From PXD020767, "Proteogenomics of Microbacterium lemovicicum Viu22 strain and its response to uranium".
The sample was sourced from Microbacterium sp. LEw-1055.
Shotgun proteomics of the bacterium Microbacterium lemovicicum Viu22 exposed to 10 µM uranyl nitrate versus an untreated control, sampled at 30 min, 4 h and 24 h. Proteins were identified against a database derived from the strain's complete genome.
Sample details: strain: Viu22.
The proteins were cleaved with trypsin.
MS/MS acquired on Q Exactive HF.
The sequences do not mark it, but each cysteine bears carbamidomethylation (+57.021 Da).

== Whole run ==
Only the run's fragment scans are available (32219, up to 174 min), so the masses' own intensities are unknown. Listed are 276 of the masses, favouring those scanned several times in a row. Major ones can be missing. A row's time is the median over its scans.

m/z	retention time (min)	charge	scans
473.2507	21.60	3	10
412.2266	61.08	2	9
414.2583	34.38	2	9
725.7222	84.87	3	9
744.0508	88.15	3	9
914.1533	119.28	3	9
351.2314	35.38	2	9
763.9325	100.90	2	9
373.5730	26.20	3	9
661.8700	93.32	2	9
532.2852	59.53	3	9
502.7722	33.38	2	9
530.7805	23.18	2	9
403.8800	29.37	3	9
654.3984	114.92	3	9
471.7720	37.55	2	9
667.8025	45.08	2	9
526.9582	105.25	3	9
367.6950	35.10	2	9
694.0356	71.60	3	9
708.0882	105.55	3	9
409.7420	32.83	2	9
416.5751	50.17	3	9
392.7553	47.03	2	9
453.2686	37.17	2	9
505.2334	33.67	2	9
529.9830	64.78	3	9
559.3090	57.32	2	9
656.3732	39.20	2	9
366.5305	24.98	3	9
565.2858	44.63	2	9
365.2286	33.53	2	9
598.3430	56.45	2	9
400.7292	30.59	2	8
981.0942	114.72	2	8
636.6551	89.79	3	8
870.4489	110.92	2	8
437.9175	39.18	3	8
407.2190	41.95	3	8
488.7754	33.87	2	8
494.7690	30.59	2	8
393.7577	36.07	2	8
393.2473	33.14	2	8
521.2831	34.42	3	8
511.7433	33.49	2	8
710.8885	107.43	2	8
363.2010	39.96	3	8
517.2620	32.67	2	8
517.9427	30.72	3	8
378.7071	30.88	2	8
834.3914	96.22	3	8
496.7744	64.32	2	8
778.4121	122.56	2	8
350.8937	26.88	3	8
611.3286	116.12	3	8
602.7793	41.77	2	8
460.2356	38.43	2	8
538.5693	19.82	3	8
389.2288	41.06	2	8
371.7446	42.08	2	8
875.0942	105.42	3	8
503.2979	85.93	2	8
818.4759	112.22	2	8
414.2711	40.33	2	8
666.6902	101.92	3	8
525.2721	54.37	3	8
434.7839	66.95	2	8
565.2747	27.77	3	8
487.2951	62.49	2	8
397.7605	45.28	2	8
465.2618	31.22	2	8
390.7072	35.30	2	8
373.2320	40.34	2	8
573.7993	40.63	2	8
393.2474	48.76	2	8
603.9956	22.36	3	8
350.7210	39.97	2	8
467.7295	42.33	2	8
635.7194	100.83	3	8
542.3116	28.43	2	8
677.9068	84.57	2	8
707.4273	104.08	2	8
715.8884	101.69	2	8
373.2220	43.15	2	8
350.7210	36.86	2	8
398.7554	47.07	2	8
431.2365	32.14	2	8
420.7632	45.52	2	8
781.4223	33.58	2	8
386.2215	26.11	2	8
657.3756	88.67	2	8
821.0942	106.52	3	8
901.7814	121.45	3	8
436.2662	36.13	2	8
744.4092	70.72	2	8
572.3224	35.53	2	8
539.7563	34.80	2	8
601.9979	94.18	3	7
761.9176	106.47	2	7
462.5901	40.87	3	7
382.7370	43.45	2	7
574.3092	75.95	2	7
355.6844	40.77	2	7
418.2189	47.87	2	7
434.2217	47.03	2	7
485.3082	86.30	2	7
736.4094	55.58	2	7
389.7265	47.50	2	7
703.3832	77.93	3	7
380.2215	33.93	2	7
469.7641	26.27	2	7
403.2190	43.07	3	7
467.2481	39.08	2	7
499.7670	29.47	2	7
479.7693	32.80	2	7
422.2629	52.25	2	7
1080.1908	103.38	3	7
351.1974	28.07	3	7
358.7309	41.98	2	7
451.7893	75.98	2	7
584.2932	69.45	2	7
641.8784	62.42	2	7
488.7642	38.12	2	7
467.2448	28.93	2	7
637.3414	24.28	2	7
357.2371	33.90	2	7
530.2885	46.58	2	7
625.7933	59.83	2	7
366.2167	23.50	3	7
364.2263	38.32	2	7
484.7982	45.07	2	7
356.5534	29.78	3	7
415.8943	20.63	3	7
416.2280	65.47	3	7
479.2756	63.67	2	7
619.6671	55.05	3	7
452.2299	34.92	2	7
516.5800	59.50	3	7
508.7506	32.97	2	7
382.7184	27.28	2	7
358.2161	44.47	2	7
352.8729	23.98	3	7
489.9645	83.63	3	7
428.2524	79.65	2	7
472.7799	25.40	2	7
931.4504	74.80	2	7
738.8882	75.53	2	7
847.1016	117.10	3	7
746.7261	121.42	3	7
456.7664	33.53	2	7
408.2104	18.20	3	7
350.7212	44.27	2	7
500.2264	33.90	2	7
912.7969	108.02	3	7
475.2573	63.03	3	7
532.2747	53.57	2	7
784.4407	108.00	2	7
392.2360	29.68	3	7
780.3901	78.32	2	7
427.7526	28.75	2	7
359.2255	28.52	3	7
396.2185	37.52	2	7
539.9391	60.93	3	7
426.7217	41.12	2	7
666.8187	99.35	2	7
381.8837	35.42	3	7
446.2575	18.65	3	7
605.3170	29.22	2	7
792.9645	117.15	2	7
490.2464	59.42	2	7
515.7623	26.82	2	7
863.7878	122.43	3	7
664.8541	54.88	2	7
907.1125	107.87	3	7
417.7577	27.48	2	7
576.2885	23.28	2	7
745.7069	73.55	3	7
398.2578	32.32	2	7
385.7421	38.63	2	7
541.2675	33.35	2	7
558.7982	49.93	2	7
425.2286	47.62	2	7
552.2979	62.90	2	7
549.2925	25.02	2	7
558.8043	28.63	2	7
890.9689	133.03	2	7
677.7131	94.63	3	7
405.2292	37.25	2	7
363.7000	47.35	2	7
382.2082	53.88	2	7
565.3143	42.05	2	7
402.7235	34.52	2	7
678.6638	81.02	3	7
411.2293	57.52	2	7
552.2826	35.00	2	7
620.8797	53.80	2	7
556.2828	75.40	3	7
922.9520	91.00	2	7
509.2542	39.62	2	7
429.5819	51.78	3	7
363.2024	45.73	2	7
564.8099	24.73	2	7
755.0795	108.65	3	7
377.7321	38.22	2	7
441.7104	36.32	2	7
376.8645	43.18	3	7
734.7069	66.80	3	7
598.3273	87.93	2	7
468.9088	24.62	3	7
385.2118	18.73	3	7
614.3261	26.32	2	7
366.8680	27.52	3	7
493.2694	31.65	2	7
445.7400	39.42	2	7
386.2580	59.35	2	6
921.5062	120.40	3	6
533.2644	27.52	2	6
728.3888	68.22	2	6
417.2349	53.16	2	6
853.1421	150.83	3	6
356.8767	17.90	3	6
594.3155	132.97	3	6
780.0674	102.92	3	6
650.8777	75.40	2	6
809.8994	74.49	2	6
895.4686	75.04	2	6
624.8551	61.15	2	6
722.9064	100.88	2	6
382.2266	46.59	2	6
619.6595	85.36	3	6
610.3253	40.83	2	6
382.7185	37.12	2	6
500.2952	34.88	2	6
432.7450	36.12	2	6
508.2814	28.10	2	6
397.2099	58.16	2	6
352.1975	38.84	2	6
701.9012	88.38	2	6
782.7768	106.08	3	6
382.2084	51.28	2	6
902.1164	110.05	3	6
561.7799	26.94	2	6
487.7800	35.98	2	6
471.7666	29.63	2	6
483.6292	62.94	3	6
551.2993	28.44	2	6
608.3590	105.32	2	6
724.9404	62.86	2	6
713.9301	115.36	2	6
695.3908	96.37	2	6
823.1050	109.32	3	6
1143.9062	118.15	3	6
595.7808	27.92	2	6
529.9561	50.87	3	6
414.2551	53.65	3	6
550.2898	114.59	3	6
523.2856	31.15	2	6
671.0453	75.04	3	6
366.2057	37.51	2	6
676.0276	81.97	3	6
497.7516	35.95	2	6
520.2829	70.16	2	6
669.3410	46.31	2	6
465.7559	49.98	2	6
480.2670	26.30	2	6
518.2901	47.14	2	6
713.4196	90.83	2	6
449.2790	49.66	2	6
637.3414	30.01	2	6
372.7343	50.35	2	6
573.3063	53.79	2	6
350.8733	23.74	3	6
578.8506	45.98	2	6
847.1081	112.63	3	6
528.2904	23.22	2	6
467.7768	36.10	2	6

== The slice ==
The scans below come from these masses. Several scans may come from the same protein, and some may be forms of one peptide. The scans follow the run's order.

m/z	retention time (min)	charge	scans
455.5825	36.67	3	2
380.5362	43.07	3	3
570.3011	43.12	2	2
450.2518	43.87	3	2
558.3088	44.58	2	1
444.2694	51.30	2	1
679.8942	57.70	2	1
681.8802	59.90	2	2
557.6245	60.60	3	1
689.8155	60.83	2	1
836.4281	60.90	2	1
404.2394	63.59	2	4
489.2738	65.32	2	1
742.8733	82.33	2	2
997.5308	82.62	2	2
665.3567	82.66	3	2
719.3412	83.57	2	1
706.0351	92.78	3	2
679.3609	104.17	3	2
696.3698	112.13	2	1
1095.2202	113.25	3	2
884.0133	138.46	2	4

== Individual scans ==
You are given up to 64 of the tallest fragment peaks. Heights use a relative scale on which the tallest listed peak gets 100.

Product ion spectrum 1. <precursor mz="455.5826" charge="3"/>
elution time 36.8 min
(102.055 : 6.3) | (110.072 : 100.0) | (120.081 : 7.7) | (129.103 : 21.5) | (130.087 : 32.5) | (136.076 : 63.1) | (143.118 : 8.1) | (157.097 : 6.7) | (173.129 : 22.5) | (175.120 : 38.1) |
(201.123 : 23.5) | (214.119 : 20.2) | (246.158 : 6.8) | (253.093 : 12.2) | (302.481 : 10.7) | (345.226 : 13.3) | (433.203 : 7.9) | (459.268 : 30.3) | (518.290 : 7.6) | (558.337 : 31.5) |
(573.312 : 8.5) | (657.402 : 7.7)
Assignment: M[+15.9949]KPTAYVVNVAR
How sure: confident, 99%
Annotation:
| m/z | ion |
|---|---|
| 136.076 | immonium Y |
| 175.120 | y1 |
| 246.158 | y2 |
| 345.226 | y3 |
| 459.268 | y4 |
| 558.337 | y5 |
| 657.402 | y6 |

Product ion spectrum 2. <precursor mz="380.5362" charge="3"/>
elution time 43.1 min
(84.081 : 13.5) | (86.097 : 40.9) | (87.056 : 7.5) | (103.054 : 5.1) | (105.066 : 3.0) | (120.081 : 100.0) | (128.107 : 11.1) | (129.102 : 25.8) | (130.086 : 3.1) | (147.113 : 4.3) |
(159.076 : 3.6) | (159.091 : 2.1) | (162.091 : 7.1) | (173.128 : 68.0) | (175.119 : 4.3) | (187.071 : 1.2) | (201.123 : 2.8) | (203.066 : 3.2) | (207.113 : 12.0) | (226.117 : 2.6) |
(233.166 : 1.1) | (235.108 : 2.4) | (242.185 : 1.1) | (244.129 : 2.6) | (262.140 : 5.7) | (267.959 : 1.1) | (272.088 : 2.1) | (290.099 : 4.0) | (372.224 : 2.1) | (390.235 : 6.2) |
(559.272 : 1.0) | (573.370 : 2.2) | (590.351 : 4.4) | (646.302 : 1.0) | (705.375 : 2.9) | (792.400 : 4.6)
Assignment: SIFSDSIKDK
How sure: fairly confident, 90%
Also possible: SIYADSIKDK - doubtful, 10%
Annotation for the leading candidate:
| m/z | ion |
|---|---|
| 84.081 | immonium K-NH3 |
| 86.097 | immonium L/I |
| 120.081 | immonium F |
| 129.102 | y1-H2O |
| 130.086 | y1-NH3 |
| 147.113 | y1 |
| 173.128 | a2 |
| 201.123 | b2 |
| 203.066 | int(SD) |
| 207.113 | int(FS-CO) |
| 235.108 | int(FS) |
| 242.185 | int(IK) |
| 244.129 | y2-H2O |
| 262.140 | y2 |
| 272.088 | int(SDS-H2O) |
| 290.099 | int(SDS) |
| 372.224 | y3-H2O |
| 390.235 | y3 |
| 590.351 | y5 |
| 705.375 | y6 |

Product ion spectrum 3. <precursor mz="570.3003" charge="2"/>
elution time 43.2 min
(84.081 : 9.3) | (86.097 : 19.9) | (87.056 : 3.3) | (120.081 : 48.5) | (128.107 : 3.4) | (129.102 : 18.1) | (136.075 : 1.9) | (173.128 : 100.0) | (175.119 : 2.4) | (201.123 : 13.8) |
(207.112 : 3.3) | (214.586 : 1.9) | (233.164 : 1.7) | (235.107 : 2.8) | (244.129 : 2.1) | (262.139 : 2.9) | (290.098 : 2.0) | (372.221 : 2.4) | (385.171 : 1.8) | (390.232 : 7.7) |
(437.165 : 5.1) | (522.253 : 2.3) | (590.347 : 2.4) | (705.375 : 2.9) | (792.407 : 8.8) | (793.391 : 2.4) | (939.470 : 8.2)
The same neutral mass as scan 2, in a different charge state and at about the same time. Shared peaks include scan 2's b2, y2, y3, y5 and y6.
Assignment: SIFSDSIKDK
How sure: confident, 98%
Annotation:
| m/z | ion |
|---|---|
| 84.081 | immonium K-NH3 |
| 86.097 | immonium L/I |
| 120.081 | immonium F |
| 129.102 | y1-H2O |
| 173.128 | a2 |
| 201.123 | b2 |
| 207.112 | int(FS-CO) |
| 235.107 | int(FS) |
| 244.129 | y2-H2O |
| 262.139 | y2 |
| 290.098 | int(SDS) |
| 372.221 | y3-H2O |
| 390.232 | y3 |
| 437.165 | int(FSDS) |
| 590.347 | y5 |
| 705.375 | y6 |
| 792.407 | y7 |
| 939.470 | y8 |

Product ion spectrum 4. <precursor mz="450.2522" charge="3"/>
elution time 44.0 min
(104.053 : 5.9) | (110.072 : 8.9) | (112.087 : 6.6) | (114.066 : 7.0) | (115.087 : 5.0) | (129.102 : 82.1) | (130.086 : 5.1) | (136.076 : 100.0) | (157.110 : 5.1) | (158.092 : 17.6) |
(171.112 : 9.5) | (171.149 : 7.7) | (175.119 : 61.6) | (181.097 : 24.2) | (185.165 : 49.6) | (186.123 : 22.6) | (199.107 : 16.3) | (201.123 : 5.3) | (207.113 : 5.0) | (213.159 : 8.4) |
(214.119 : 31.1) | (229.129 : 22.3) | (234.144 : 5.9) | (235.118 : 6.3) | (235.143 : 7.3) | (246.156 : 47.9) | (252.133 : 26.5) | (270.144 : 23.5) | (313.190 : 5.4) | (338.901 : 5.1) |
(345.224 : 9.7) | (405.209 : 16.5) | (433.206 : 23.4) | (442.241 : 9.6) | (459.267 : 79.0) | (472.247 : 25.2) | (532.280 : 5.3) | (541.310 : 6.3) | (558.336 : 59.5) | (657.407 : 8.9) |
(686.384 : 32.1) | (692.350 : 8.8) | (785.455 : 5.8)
Compared with scan 1, the neutral mass is about 15.99 Da lighter. The peaks in common include scan 1's y1, y2, y3, y4, y5 and y6.
Assignment: MKPTAYVVNVAR
How sure: confident, 98%
Annotation:
| m/z | ion |
|---|---|
| 104.053 | immonium M |
| 112.087 | immonium R-NH3 |
| 136.076 | immonium Y |
| 157.110 | y1-H2O |
| 158.092 | y1-NH3 |
| 171.112 | int(VA) |
| 175.119 | y1 |
| 181.097 | int(PT-H2O) |
| 186.123 | int(VN-CO) |
| 199.107 | int(PT) |
| 214.119 | int(VN) |
| 229.129 | y2-NH3 |
| 246.156 | y2 |
| 252.133 | int(PTA-H2O) |
| 270.144 | int(PTA) |
| 345.224 | y3 |
| 433.206 | int(PTAY) |
| 442.241 | y4-NH3 |
| 459.267 | y4 |
| 532.280 | int(PTAYV) |
| 541.310 | y5-NH3 |
| 558.336 | y5 |
| 657.407 | y6 |
| 692.350 | b6 |

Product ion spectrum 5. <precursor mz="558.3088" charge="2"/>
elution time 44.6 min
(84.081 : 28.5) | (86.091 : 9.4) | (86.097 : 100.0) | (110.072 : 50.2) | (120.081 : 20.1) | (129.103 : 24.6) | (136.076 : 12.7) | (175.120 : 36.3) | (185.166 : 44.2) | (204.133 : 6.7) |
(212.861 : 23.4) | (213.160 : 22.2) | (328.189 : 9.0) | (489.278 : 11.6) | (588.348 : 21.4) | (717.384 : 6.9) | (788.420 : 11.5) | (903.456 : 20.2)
Assignment: VLDAEVGSAVR
How sure: confident, 99%
Annotation:
| m/z | ion |
|---|---|
| 86.097 | immonium L/I |
| 175.120 | y1 |
| 185.166 | a2 |
| 213.160 | b2 |
| 328.189 | b3 |
| 489.278 | y5 |
| 588.348 | y6 |
| 717.384 | y7 |
| 788.420 | y8 |
| 903.456 | y9 |

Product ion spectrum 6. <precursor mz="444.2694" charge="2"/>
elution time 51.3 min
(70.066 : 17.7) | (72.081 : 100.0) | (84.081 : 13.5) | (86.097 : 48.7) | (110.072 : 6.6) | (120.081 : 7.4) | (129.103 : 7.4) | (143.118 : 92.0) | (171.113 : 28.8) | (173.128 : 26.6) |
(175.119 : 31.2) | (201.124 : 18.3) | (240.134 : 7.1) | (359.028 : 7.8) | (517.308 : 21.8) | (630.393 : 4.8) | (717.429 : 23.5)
Assignment: AVSLSAALR
How sure: confident, 99%
Annotation:
| m/z | ion |
|---|---|
| 72.081 | immonium V |
| 86.097 | immonium L/I |
| 143.118 | a2 |
| 171.113 | b2 |
| 173.128 | int(SL-CO) |
| 175.119 | y1 |
| 201.124 | int(SL) |
| 240.134 | b3-H2O |
| 517.308 | y5 |
| 630.393 | y6 |
| 717.429 | y7 |

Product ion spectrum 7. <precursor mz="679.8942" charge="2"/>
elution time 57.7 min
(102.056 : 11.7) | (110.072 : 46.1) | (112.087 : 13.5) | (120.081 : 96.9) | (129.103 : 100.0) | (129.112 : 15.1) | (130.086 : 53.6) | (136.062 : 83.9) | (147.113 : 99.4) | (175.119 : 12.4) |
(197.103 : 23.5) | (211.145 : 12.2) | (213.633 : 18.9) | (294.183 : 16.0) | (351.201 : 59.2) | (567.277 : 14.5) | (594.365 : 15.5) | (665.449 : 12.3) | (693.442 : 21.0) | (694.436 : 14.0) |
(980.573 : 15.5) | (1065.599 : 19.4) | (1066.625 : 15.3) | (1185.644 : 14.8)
Assignment: GRAPLVVVSEGFK
How sure: confident, 99%
From: ATP-dependent 6-phosphofructokinase (pfkA, A0A147F7V4, Microbacterium testaceum)
Annotation:
| m/z | ion |
|---|---|
| 102.056 | immonium E |
| 112.087 | immonium R-NH3 |
| 120.081 | immonium F |
| 129.103 | y1-H2O |
| 129.112 | immonium R |
| 130.086 | y1-NH3 |
| 147.113 | y1 |
| 197.103 | b2-NH3 |
| 211.145 | int(PL) |
| 294.183 | y2 |
| 351.201 | y3 |
| 567.277 | y5 |
| 594.365 | b6 |
| 665.449 | a7 |
| 693.442 | b7 |
| 1065.599 | b11 |

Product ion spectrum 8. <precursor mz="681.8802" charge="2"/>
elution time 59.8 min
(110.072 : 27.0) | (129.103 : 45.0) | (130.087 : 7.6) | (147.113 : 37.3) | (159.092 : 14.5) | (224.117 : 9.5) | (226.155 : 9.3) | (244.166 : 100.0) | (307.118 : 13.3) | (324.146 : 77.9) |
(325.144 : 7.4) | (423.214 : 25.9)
Assignment: WHVQIGSTPIPK
How sure: fairly confident, 90%
Annotation:
| m/z | ion |
|---|---|
| 110.072 | immonium H |
| 129.103 | y1-H2O |
| 130.087 | y1-NH3 |
| 147.113 | y1 |
| 159.092 | immonium W |
| 226.155 | y2-H2O |
| 244.166 | y2 |
| 324.146 | b2 |
| 423.214 | b3 |

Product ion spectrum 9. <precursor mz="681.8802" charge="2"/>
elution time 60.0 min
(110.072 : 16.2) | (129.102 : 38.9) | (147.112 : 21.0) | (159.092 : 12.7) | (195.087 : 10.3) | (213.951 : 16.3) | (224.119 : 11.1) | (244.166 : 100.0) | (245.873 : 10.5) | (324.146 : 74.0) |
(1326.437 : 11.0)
The same precursor as scan 8 and at about the same time. Recurring here: that scan's b2, y1 and y2.
Assignment: WHVQIGSTPIPK
How sure: fairly confident, 90%
Annotation:
| m/z | ion |
|---|---|
| 110.072 | immonium H |
| 129.102 | y1-H2O |
| 147.112 | y1 |
| 159.092 | immonium W |
| 244.166 | y2 |
| 324.146 | b2 |

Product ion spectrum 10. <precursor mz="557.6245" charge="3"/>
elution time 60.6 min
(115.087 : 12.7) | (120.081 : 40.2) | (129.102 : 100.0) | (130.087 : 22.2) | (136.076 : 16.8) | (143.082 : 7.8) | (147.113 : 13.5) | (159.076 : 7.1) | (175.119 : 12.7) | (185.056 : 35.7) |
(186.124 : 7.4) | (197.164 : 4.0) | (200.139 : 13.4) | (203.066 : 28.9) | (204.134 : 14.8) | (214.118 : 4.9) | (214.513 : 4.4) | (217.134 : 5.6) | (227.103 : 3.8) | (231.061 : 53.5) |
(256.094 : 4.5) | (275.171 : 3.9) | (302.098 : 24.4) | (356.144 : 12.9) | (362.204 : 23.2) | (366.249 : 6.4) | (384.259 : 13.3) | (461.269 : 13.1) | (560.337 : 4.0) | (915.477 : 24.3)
Assignment: DDAAAAKLPEEVVSAGK
How sure: confident, 99%
Annotation:
| m/z | ion |
|---|---|
| 115.087 | int(AA-CO) |
| 129.102 | y1-H2O |
| 130.087 | y1-NH3 |
| 143.082 | int(AA) |
| 147.113 | y1 |
| 159.076 | int(SA) |
| 186.124 | y2-H2O |
| 200.139 | int(AK) |
| 203.066 | a2 |
| 204.134 | y2 |
| 214.118 | int(AAA) |
| 227.103 | int(PE) |
| 231.061 | b2 |
| 275.171 | y3 |
| 302.098 | b3 |
| 356.144 | int(PEE) |
| 362.204 | y4 |
| 384.259 | int(AAKL) |
| 461.269 | y5 |
| 560.337 | y6 |
| 915.477 | y9 |

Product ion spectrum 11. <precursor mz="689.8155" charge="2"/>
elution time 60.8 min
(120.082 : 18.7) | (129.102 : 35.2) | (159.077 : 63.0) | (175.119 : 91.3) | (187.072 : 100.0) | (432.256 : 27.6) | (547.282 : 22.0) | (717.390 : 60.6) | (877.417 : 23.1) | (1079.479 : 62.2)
Assignment: DALSDCGLDVSAR
How sure: confident, 99%
Annotation:
| m/z | ion |
|---|---|
| 159.077 | a2 |
| 175.119 | y1 |
| 187.072 | b2 |
| 432.256 | y4 |
| 547.282 | y5 |
| 717.390 | y7 |
| 877.417 | y8 |
| 1079.479 | y10 |

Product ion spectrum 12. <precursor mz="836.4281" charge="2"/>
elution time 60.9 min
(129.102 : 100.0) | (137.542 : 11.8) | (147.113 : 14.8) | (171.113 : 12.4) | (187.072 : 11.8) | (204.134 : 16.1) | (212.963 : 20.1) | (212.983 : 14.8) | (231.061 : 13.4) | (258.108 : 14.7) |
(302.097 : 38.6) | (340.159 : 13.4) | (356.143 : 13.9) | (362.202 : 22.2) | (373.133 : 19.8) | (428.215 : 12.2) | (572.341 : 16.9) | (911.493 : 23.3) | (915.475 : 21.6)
Assignment: DDAAAAKLPEEVVSAGK at M+1
How sure: fairly confident, 90%
Annotation:
| m/z | ion |
|---|---|
| 129.102 | y1-H2O |
| 147.113 | y1 |
| 204.134 | y2 |
| 231.061 | b2 |
| 258.108 | int(DAA) |
| 302.097 | b3 |
| 356.143 | int(PEE) |
| 362.202 | y4 |
| 373.133 | b4 |
| 915.475 | y9 |

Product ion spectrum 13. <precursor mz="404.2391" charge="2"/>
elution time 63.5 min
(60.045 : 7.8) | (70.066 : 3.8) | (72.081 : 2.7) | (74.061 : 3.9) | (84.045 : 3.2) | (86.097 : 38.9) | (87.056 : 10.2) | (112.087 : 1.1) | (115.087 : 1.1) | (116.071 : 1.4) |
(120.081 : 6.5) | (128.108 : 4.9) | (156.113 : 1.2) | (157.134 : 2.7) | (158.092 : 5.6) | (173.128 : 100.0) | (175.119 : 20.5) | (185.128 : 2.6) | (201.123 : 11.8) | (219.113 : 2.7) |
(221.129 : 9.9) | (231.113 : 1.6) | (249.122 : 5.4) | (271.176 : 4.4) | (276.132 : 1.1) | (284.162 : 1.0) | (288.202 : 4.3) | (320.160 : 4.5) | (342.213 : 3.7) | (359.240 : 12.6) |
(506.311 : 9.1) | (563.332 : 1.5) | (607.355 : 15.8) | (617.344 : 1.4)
Assignment: SLTFALR
How sure: confident, 99%
From: Phenylalanine--tRNA ligase beta subunit (pheT, A0A147F1Z4, Microbacterium testaceum)
Annotation:
| m/z | ion |
|---|---|
| 60.045 | a1 |
| 74.061 | immonium T |
| 86.097 | immonium L/I |
| 112.087 | immonium R-NH3 |
| 120.081 | immonium F |
| 157.134 | int(AL-CO) |
| 158.092 | y1-NH3 |
| 173.128 | a2 |
| 175.119 | y1 |
| 185.128 | int(AL) |
| 201.123 | b2 |
| 219.113 | int(FA) |
| 221.129 | int(TF-CO) |
| 231.113 | int(TF-H2O) |
| 249.122 | int(TF) |
| 271.176 | y2-NH3 |
| 284.162 | b3-H2O |
| 288.202 | y2 |
| 320.160 | int(TFA) |
| 342.213 | y3-NH3 |
| 359.240 | y3 |
| 506.311 | y4 |
| 607.355 | y5 |

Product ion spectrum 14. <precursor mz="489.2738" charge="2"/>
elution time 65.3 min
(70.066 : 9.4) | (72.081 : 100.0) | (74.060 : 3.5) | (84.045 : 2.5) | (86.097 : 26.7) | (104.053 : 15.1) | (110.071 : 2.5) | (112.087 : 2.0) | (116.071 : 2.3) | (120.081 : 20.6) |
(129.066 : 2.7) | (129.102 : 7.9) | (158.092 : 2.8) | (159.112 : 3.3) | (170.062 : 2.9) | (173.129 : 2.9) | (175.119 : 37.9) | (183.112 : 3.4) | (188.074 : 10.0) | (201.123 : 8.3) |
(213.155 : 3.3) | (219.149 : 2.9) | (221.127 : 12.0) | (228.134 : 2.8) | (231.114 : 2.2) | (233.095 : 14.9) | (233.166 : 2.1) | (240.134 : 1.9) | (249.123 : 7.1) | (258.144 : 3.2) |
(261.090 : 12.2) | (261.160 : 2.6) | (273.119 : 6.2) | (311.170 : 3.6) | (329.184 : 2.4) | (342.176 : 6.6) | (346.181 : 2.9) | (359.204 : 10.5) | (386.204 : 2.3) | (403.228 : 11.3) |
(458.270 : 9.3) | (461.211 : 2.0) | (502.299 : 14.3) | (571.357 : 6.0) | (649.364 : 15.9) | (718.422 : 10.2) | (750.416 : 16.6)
Assignment: AGVTFVLDR
How sure: confident, 99%
From: 1-deoxy-D-xylulose-5-phosphate synthase (dxs2, A0A4Y3QKY0, Microbacterium testaceum)
Annotation:
| m/z | ion |
|---|---|
| 72.081 | immonium V |
| 74.060 | immonium T |
| 86.097 | immonium L/I |
| 112.087 | immonium R-NH3 |
| 120.081 | immonium F |
| 129.066 | b2 |
| 158.092 | y1-NH3 |
| 173.129 | int(VT-CO) |
| 175.119 | y1 |
| 183.112 | int(VT-H2O) |
| 201.123 | int(VT) |
| 221.127 | int(TF-CO) |
| 228.134 | b3 |
| 231.114 | int(TF-H2O) |
| 240.134 | int(GVT-H2O) |
| 249.123 | int(TF) |
| 258.144 | int(GVT) |
| 273.119 | y2-NH3 |
| 311.170 | b4-H2O |
| 329.184 | b4 |
| 386.204 | y3-NH3 |
| 403.228 | y3 |
| 502.299 | y4 |
| 649.364 | y5 |
| 750.416 | y6 |
Probable second peptide in the scan: MEFIVPSR [z=2] - b2 261.090, y3 359.204, y4 458.270, y5 571.357, y6 718.422

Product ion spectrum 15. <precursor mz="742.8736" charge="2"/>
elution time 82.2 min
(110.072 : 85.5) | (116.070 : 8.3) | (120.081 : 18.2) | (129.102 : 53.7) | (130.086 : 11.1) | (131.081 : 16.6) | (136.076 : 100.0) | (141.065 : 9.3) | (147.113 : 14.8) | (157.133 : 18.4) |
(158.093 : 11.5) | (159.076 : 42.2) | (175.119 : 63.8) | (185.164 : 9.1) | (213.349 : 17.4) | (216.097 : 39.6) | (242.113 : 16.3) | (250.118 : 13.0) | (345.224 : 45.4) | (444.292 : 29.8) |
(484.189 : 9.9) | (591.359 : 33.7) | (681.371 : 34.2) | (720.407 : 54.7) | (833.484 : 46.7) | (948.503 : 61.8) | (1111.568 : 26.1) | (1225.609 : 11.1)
Assignment: GTTNYDIEFVGIR
How sure: confident, 99%
From: ATP-dependent 6-phosphofructokinase (pfkA, A0A147F7V4, Microbacterium testaceum)
Annotation:
| m/z | ion |
|---|---|
| 120.081 | immonium F |
| 131.081 | a2 |
| 136.076 | immonium Y |
| 141.065 | b2-H2O |
| 158.093 | y1-NH3 |
| 159.076 | b2 |
| 175.119 | y1 |
| 216.097 | int(TN) |
| 242.113 | b3-H2O |
| 345.224 | y3 |
| 444.292 | y4 |
| 591.359 | y5 |
| 720.407 | y6 |
| 833.484 | y7 |
| 948.503 | y8 |
| 1111.568 | y9 |
| 1225.609 | y10 |

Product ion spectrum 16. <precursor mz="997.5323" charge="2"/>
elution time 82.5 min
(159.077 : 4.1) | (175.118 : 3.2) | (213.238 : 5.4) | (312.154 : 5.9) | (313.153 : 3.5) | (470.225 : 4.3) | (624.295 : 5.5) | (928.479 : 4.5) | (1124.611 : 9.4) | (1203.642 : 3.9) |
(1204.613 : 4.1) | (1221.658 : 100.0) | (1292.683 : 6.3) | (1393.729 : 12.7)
Assignment: SALDTLTAPPVGGPTLAQER
How sure: fairly confident, 90%
Annotation:
| m/z | ion |
|---|---|
| 159.077 | b2 |
| 175.118 | y1 |
| 470.225 | b5-H2O |
| 928.479 | y9 |
| 1124.611 | y11 |
| 1203.642 | y12-H2O |
| 1204.613 | y12-NH3 |
| 1221.658 | y12 |
| 1292.683 | y13 |
| 1393.729 | y14 |

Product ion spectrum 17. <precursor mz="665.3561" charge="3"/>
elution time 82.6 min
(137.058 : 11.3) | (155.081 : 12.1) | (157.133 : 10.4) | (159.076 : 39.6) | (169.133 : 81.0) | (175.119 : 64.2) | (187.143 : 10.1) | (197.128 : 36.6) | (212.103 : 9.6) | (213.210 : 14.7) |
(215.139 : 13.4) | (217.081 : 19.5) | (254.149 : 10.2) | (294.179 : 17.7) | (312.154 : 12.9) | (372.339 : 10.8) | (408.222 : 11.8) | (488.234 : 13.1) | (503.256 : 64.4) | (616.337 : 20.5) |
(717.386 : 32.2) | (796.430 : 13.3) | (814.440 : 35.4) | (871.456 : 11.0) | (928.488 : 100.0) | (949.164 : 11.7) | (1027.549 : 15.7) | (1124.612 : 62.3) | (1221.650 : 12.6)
The same neutral mass as scan 16, in a different charge state and at about the same time. The peaks in common include scan 16's b2, y1, y9, y11 and y12.
Assignment: SALDTLTAPPVGGPTLAQER
How sure: confident, 99%
Annotation:
| m/z | ion |
|---|---|
| 155.081 | int(GP) |
| 159.076 | b2 |
| 169.133 | int(PV-CO) |
| 175.119 | y1 |
| 187.143 | int(TL-CO) |
| 197.128 | int(PV) |
| 212.103 | int(GGP) |
| 215.139 | int(TL) |
| 217.081 | int(DT) |
| 254.149 | b3-H2O |
| 294.179 | int(PPV) |
| 408.222 | int(PPVGG) |
| 488.234 | b5 |
| 503.256 | y4 |
| 616.337 | y5 |
| 717.386 | y6 |
| 796.430 | y7-H2O |
| 814.440 | y7 |
| 871.456 | y8 |
| 928.488 | y9 |
| 1027.549 | y10 |
| 1124.612 | y11 |
| 1221.650 | y12 |

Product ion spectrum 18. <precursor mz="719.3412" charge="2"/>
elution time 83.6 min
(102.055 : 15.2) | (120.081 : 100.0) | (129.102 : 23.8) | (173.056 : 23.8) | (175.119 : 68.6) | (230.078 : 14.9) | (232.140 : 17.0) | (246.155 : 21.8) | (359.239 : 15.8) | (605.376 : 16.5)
Assignment: DGGGSEDDVFVALR at M+1
How sure: leaning, 75%
Also possible: something unlisted - doubtful, 25%
Annotation:
| m/z | ion |
|---|---|
| 102.055 | immonium E |
| 120.081 | immonium F |
| 173.056 | b2 |
| 175.119 | y1 |
| 230.078 | b3 |
| 359.239 | y3 |
| 605.376 | y5 |

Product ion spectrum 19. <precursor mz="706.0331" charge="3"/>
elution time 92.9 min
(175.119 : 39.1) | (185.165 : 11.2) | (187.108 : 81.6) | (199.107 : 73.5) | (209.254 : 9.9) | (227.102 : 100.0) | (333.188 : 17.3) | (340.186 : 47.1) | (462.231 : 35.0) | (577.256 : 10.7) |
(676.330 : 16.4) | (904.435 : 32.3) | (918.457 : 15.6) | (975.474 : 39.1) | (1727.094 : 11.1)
Assignment: DVPELVVFNKADLVDEGTR
How sure: fairly confident, 90%
Annotation:
| m/z | ion |
|---|---|
| 175.119 | y1 |
| 187.108 | a2 |
| 199.107 | int(PE-CO) |
| 227.102 | int(PE) |
| 333.188 | y3 |
| 340.186 | int(PEL) |
| 462.231 | y4 |
| 577.256 | y5 |
| 676.330 | y6 |
| 904.435 | y8 |
| 975.474 | y9 |

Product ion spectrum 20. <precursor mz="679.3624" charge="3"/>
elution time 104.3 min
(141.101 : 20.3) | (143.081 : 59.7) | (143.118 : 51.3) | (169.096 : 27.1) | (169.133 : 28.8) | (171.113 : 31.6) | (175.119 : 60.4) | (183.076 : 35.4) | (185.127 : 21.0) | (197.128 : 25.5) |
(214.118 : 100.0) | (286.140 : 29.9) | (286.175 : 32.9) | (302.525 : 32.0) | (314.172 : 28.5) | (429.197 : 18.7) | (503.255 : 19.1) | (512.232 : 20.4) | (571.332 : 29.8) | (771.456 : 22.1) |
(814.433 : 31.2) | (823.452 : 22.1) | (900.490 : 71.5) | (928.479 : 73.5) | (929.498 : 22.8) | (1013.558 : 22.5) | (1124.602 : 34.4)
Against scan 16, the neutral mass is about 42.02 Da heavier. The peaks in common include that scan's y1, y9 and y11.
Assignment: [+42.0106]-SALDTLTAPPVGGPTLAQER
How sure: fairly confident, 90%
Annotation:
| m/z | ion |
|---|---|
| 175.119 | y1 |
| 183.076 | b2-H2O |
| 214.118 | int(VGG) |
| 286.175 | a3 |
| 314.172 | b3 |
| 429.197 | b4 |
| 503.255 | y4 |
| 512.232 | b5-H2O |
| 814.433 | y7 |
| 928.479 | y9 |
| 1124.602 | y11 |

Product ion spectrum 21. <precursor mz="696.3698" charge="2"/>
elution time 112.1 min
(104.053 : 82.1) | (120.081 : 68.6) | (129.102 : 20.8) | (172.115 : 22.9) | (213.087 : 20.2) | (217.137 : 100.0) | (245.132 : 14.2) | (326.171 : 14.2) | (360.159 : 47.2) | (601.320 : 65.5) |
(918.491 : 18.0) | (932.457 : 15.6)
Assignment: MLDLGFLPDIEK at M+1
How sure: fairly confident, 90%
Annotation:
| m/z | ion |
|---|---|
| 104.053 | immonium M |
| 120.081 | immonium F |
| 129.102 | y1-H2O |
| 213.087 | int(PD) |
| 217.137 | a2 |
| 245.132 | b2 |
| 326.171 | int(LPD) |
| 360.159 | b3 |
| 601.320 | y5 |
| 918.491 | y8 |

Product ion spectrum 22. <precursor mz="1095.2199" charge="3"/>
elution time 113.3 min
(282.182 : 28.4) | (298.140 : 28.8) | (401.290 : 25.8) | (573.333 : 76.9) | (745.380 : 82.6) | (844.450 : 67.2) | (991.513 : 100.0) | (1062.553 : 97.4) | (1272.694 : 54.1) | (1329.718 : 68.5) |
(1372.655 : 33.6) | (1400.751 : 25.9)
Assignment: FSGGTTGLCIGHIAPEAVDAGPIAFVGDGDLIR
How sure: fairly confident, 90%
Annotation:
| m/z | ion |
|---|---|
| 282.182 | int(IAP) |
| 298.140 | int(APE) |
| 401.290 | y3 |
| 573.333 | y5 |
| 745.380 | y7 |
| 844.450 | y8 |
| 991.513 | y9 |
| 1062.553 | y10 |
| 1272.694 | y12 |
| 1329.718 | y13 |
| 1372.655 | b14 |
| 1400.751 | y14 |

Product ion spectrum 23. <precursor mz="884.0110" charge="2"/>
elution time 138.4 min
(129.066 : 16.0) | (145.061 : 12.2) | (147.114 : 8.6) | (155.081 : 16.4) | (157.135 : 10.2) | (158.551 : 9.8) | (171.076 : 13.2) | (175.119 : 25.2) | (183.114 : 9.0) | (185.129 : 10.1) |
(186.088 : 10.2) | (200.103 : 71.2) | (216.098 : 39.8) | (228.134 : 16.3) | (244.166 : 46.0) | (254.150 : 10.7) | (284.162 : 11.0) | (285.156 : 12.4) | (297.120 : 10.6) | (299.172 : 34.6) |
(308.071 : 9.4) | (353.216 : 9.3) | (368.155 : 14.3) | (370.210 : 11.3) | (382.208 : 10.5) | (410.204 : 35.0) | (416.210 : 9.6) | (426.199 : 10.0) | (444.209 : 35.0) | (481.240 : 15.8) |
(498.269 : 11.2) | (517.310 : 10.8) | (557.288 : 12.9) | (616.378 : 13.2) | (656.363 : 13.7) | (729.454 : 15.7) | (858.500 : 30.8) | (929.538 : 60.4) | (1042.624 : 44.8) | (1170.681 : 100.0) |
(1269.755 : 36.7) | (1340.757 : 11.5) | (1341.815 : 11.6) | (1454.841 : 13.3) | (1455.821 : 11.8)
Assignment: GAALNAVQIAEIVAASLR
How sure: confident, 99%
Annotation:
| m/z | ion |
|---|---|
| 129.066 | b2 |
| 157.135 | int(AL-CO) |
| 175.119 | y1 |
| 185.129 | int(AL) |
| 186.088 | int(NA) |
| 200.103 | b3 |
| 228.134 | int(LN) |
| 285.156 | int(NAV) |
| 299.172 | int(ALN) |
| 370.210 | int(AALN) |
| 410.204 | b5-NH3 |
| 481.240 | b6-NH3 |
| 498.269 | b6 |
| 517.310 | y5 |
| 616.378 | y6 |
| 729.454 | y7 |
| 858.500 | y8 |
| 929.538 | y9 |
| 1042.624 | y10 |
| 1170.681 | y11 |
| 1269.755 | y12 |
| 1454.841 | y14 |
Probable second peptide in the scan: SGAIDLVVIDSVAALVPK [z=2] - b2 145.061, y1 147.114, b3 216.098, y2 244.166, b5 444.209, b6 557.288, b7 656.363

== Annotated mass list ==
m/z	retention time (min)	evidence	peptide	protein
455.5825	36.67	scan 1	M[+15.9949]KPTAYVVNVAR	-
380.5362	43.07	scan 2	SIFSDSIKDK	-
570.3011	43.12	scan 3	SIFSDSIKDK	-
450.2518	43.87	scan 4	MKPTAYVVNVAR	-
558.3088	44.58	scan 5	VLDAEVGSAVR	-
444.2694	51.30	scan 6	AVSLSAALR	-
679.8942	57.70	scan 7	GRAPLVVVSEGFK	pfkA
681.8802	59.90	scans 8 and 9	WHVQIGSTPIPK	-
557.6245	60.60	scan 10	DDAAAAKLPEEVVSAGK	-
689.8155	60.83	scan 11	DALSDCGLDVSAR	-
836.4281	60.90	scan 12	DDAAAAKLPEEVVSAGK at M+1	-
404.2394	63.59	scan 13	SLTFALR	pheT
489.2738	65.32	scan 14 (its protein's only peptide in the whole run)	AGVTFVLDR	dxs2 (rests on one peptide)
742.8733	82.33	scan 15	GTTNYDIEFVGIR	pfkA
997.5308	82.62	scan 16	SALDTLTAPPVGGPTLAQER	-
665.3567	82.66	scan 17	SALDTLTAPPVGGPTLAQER	-
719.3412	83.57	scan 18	DGGGSEDDVFVALR at M+1 (uncertain)	-
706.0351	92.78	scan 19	DVPELVVFNKADLVDEGTR	-
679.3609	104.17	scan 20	[+42.0106]-SALDTLTAPPVGGPTLAQER	-
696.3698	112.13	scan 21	MLDLGFLPDIEK at M+1	-
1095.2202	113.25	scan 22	FSGGTTGLCIGHIAPEAVDAGPIAFVGDGDLIR	-
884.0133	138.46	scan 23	GAALNAVQIAEIVAASLR	-

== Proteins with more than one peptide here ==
- Scans 7 and 15: 2 peptides of ATP-dependent 6-phosphofructokinase (pfkA, A0A147F7V4, Microbacterium testaceum). These scans cover residues 26-38 and 213-225 of its 342 residues.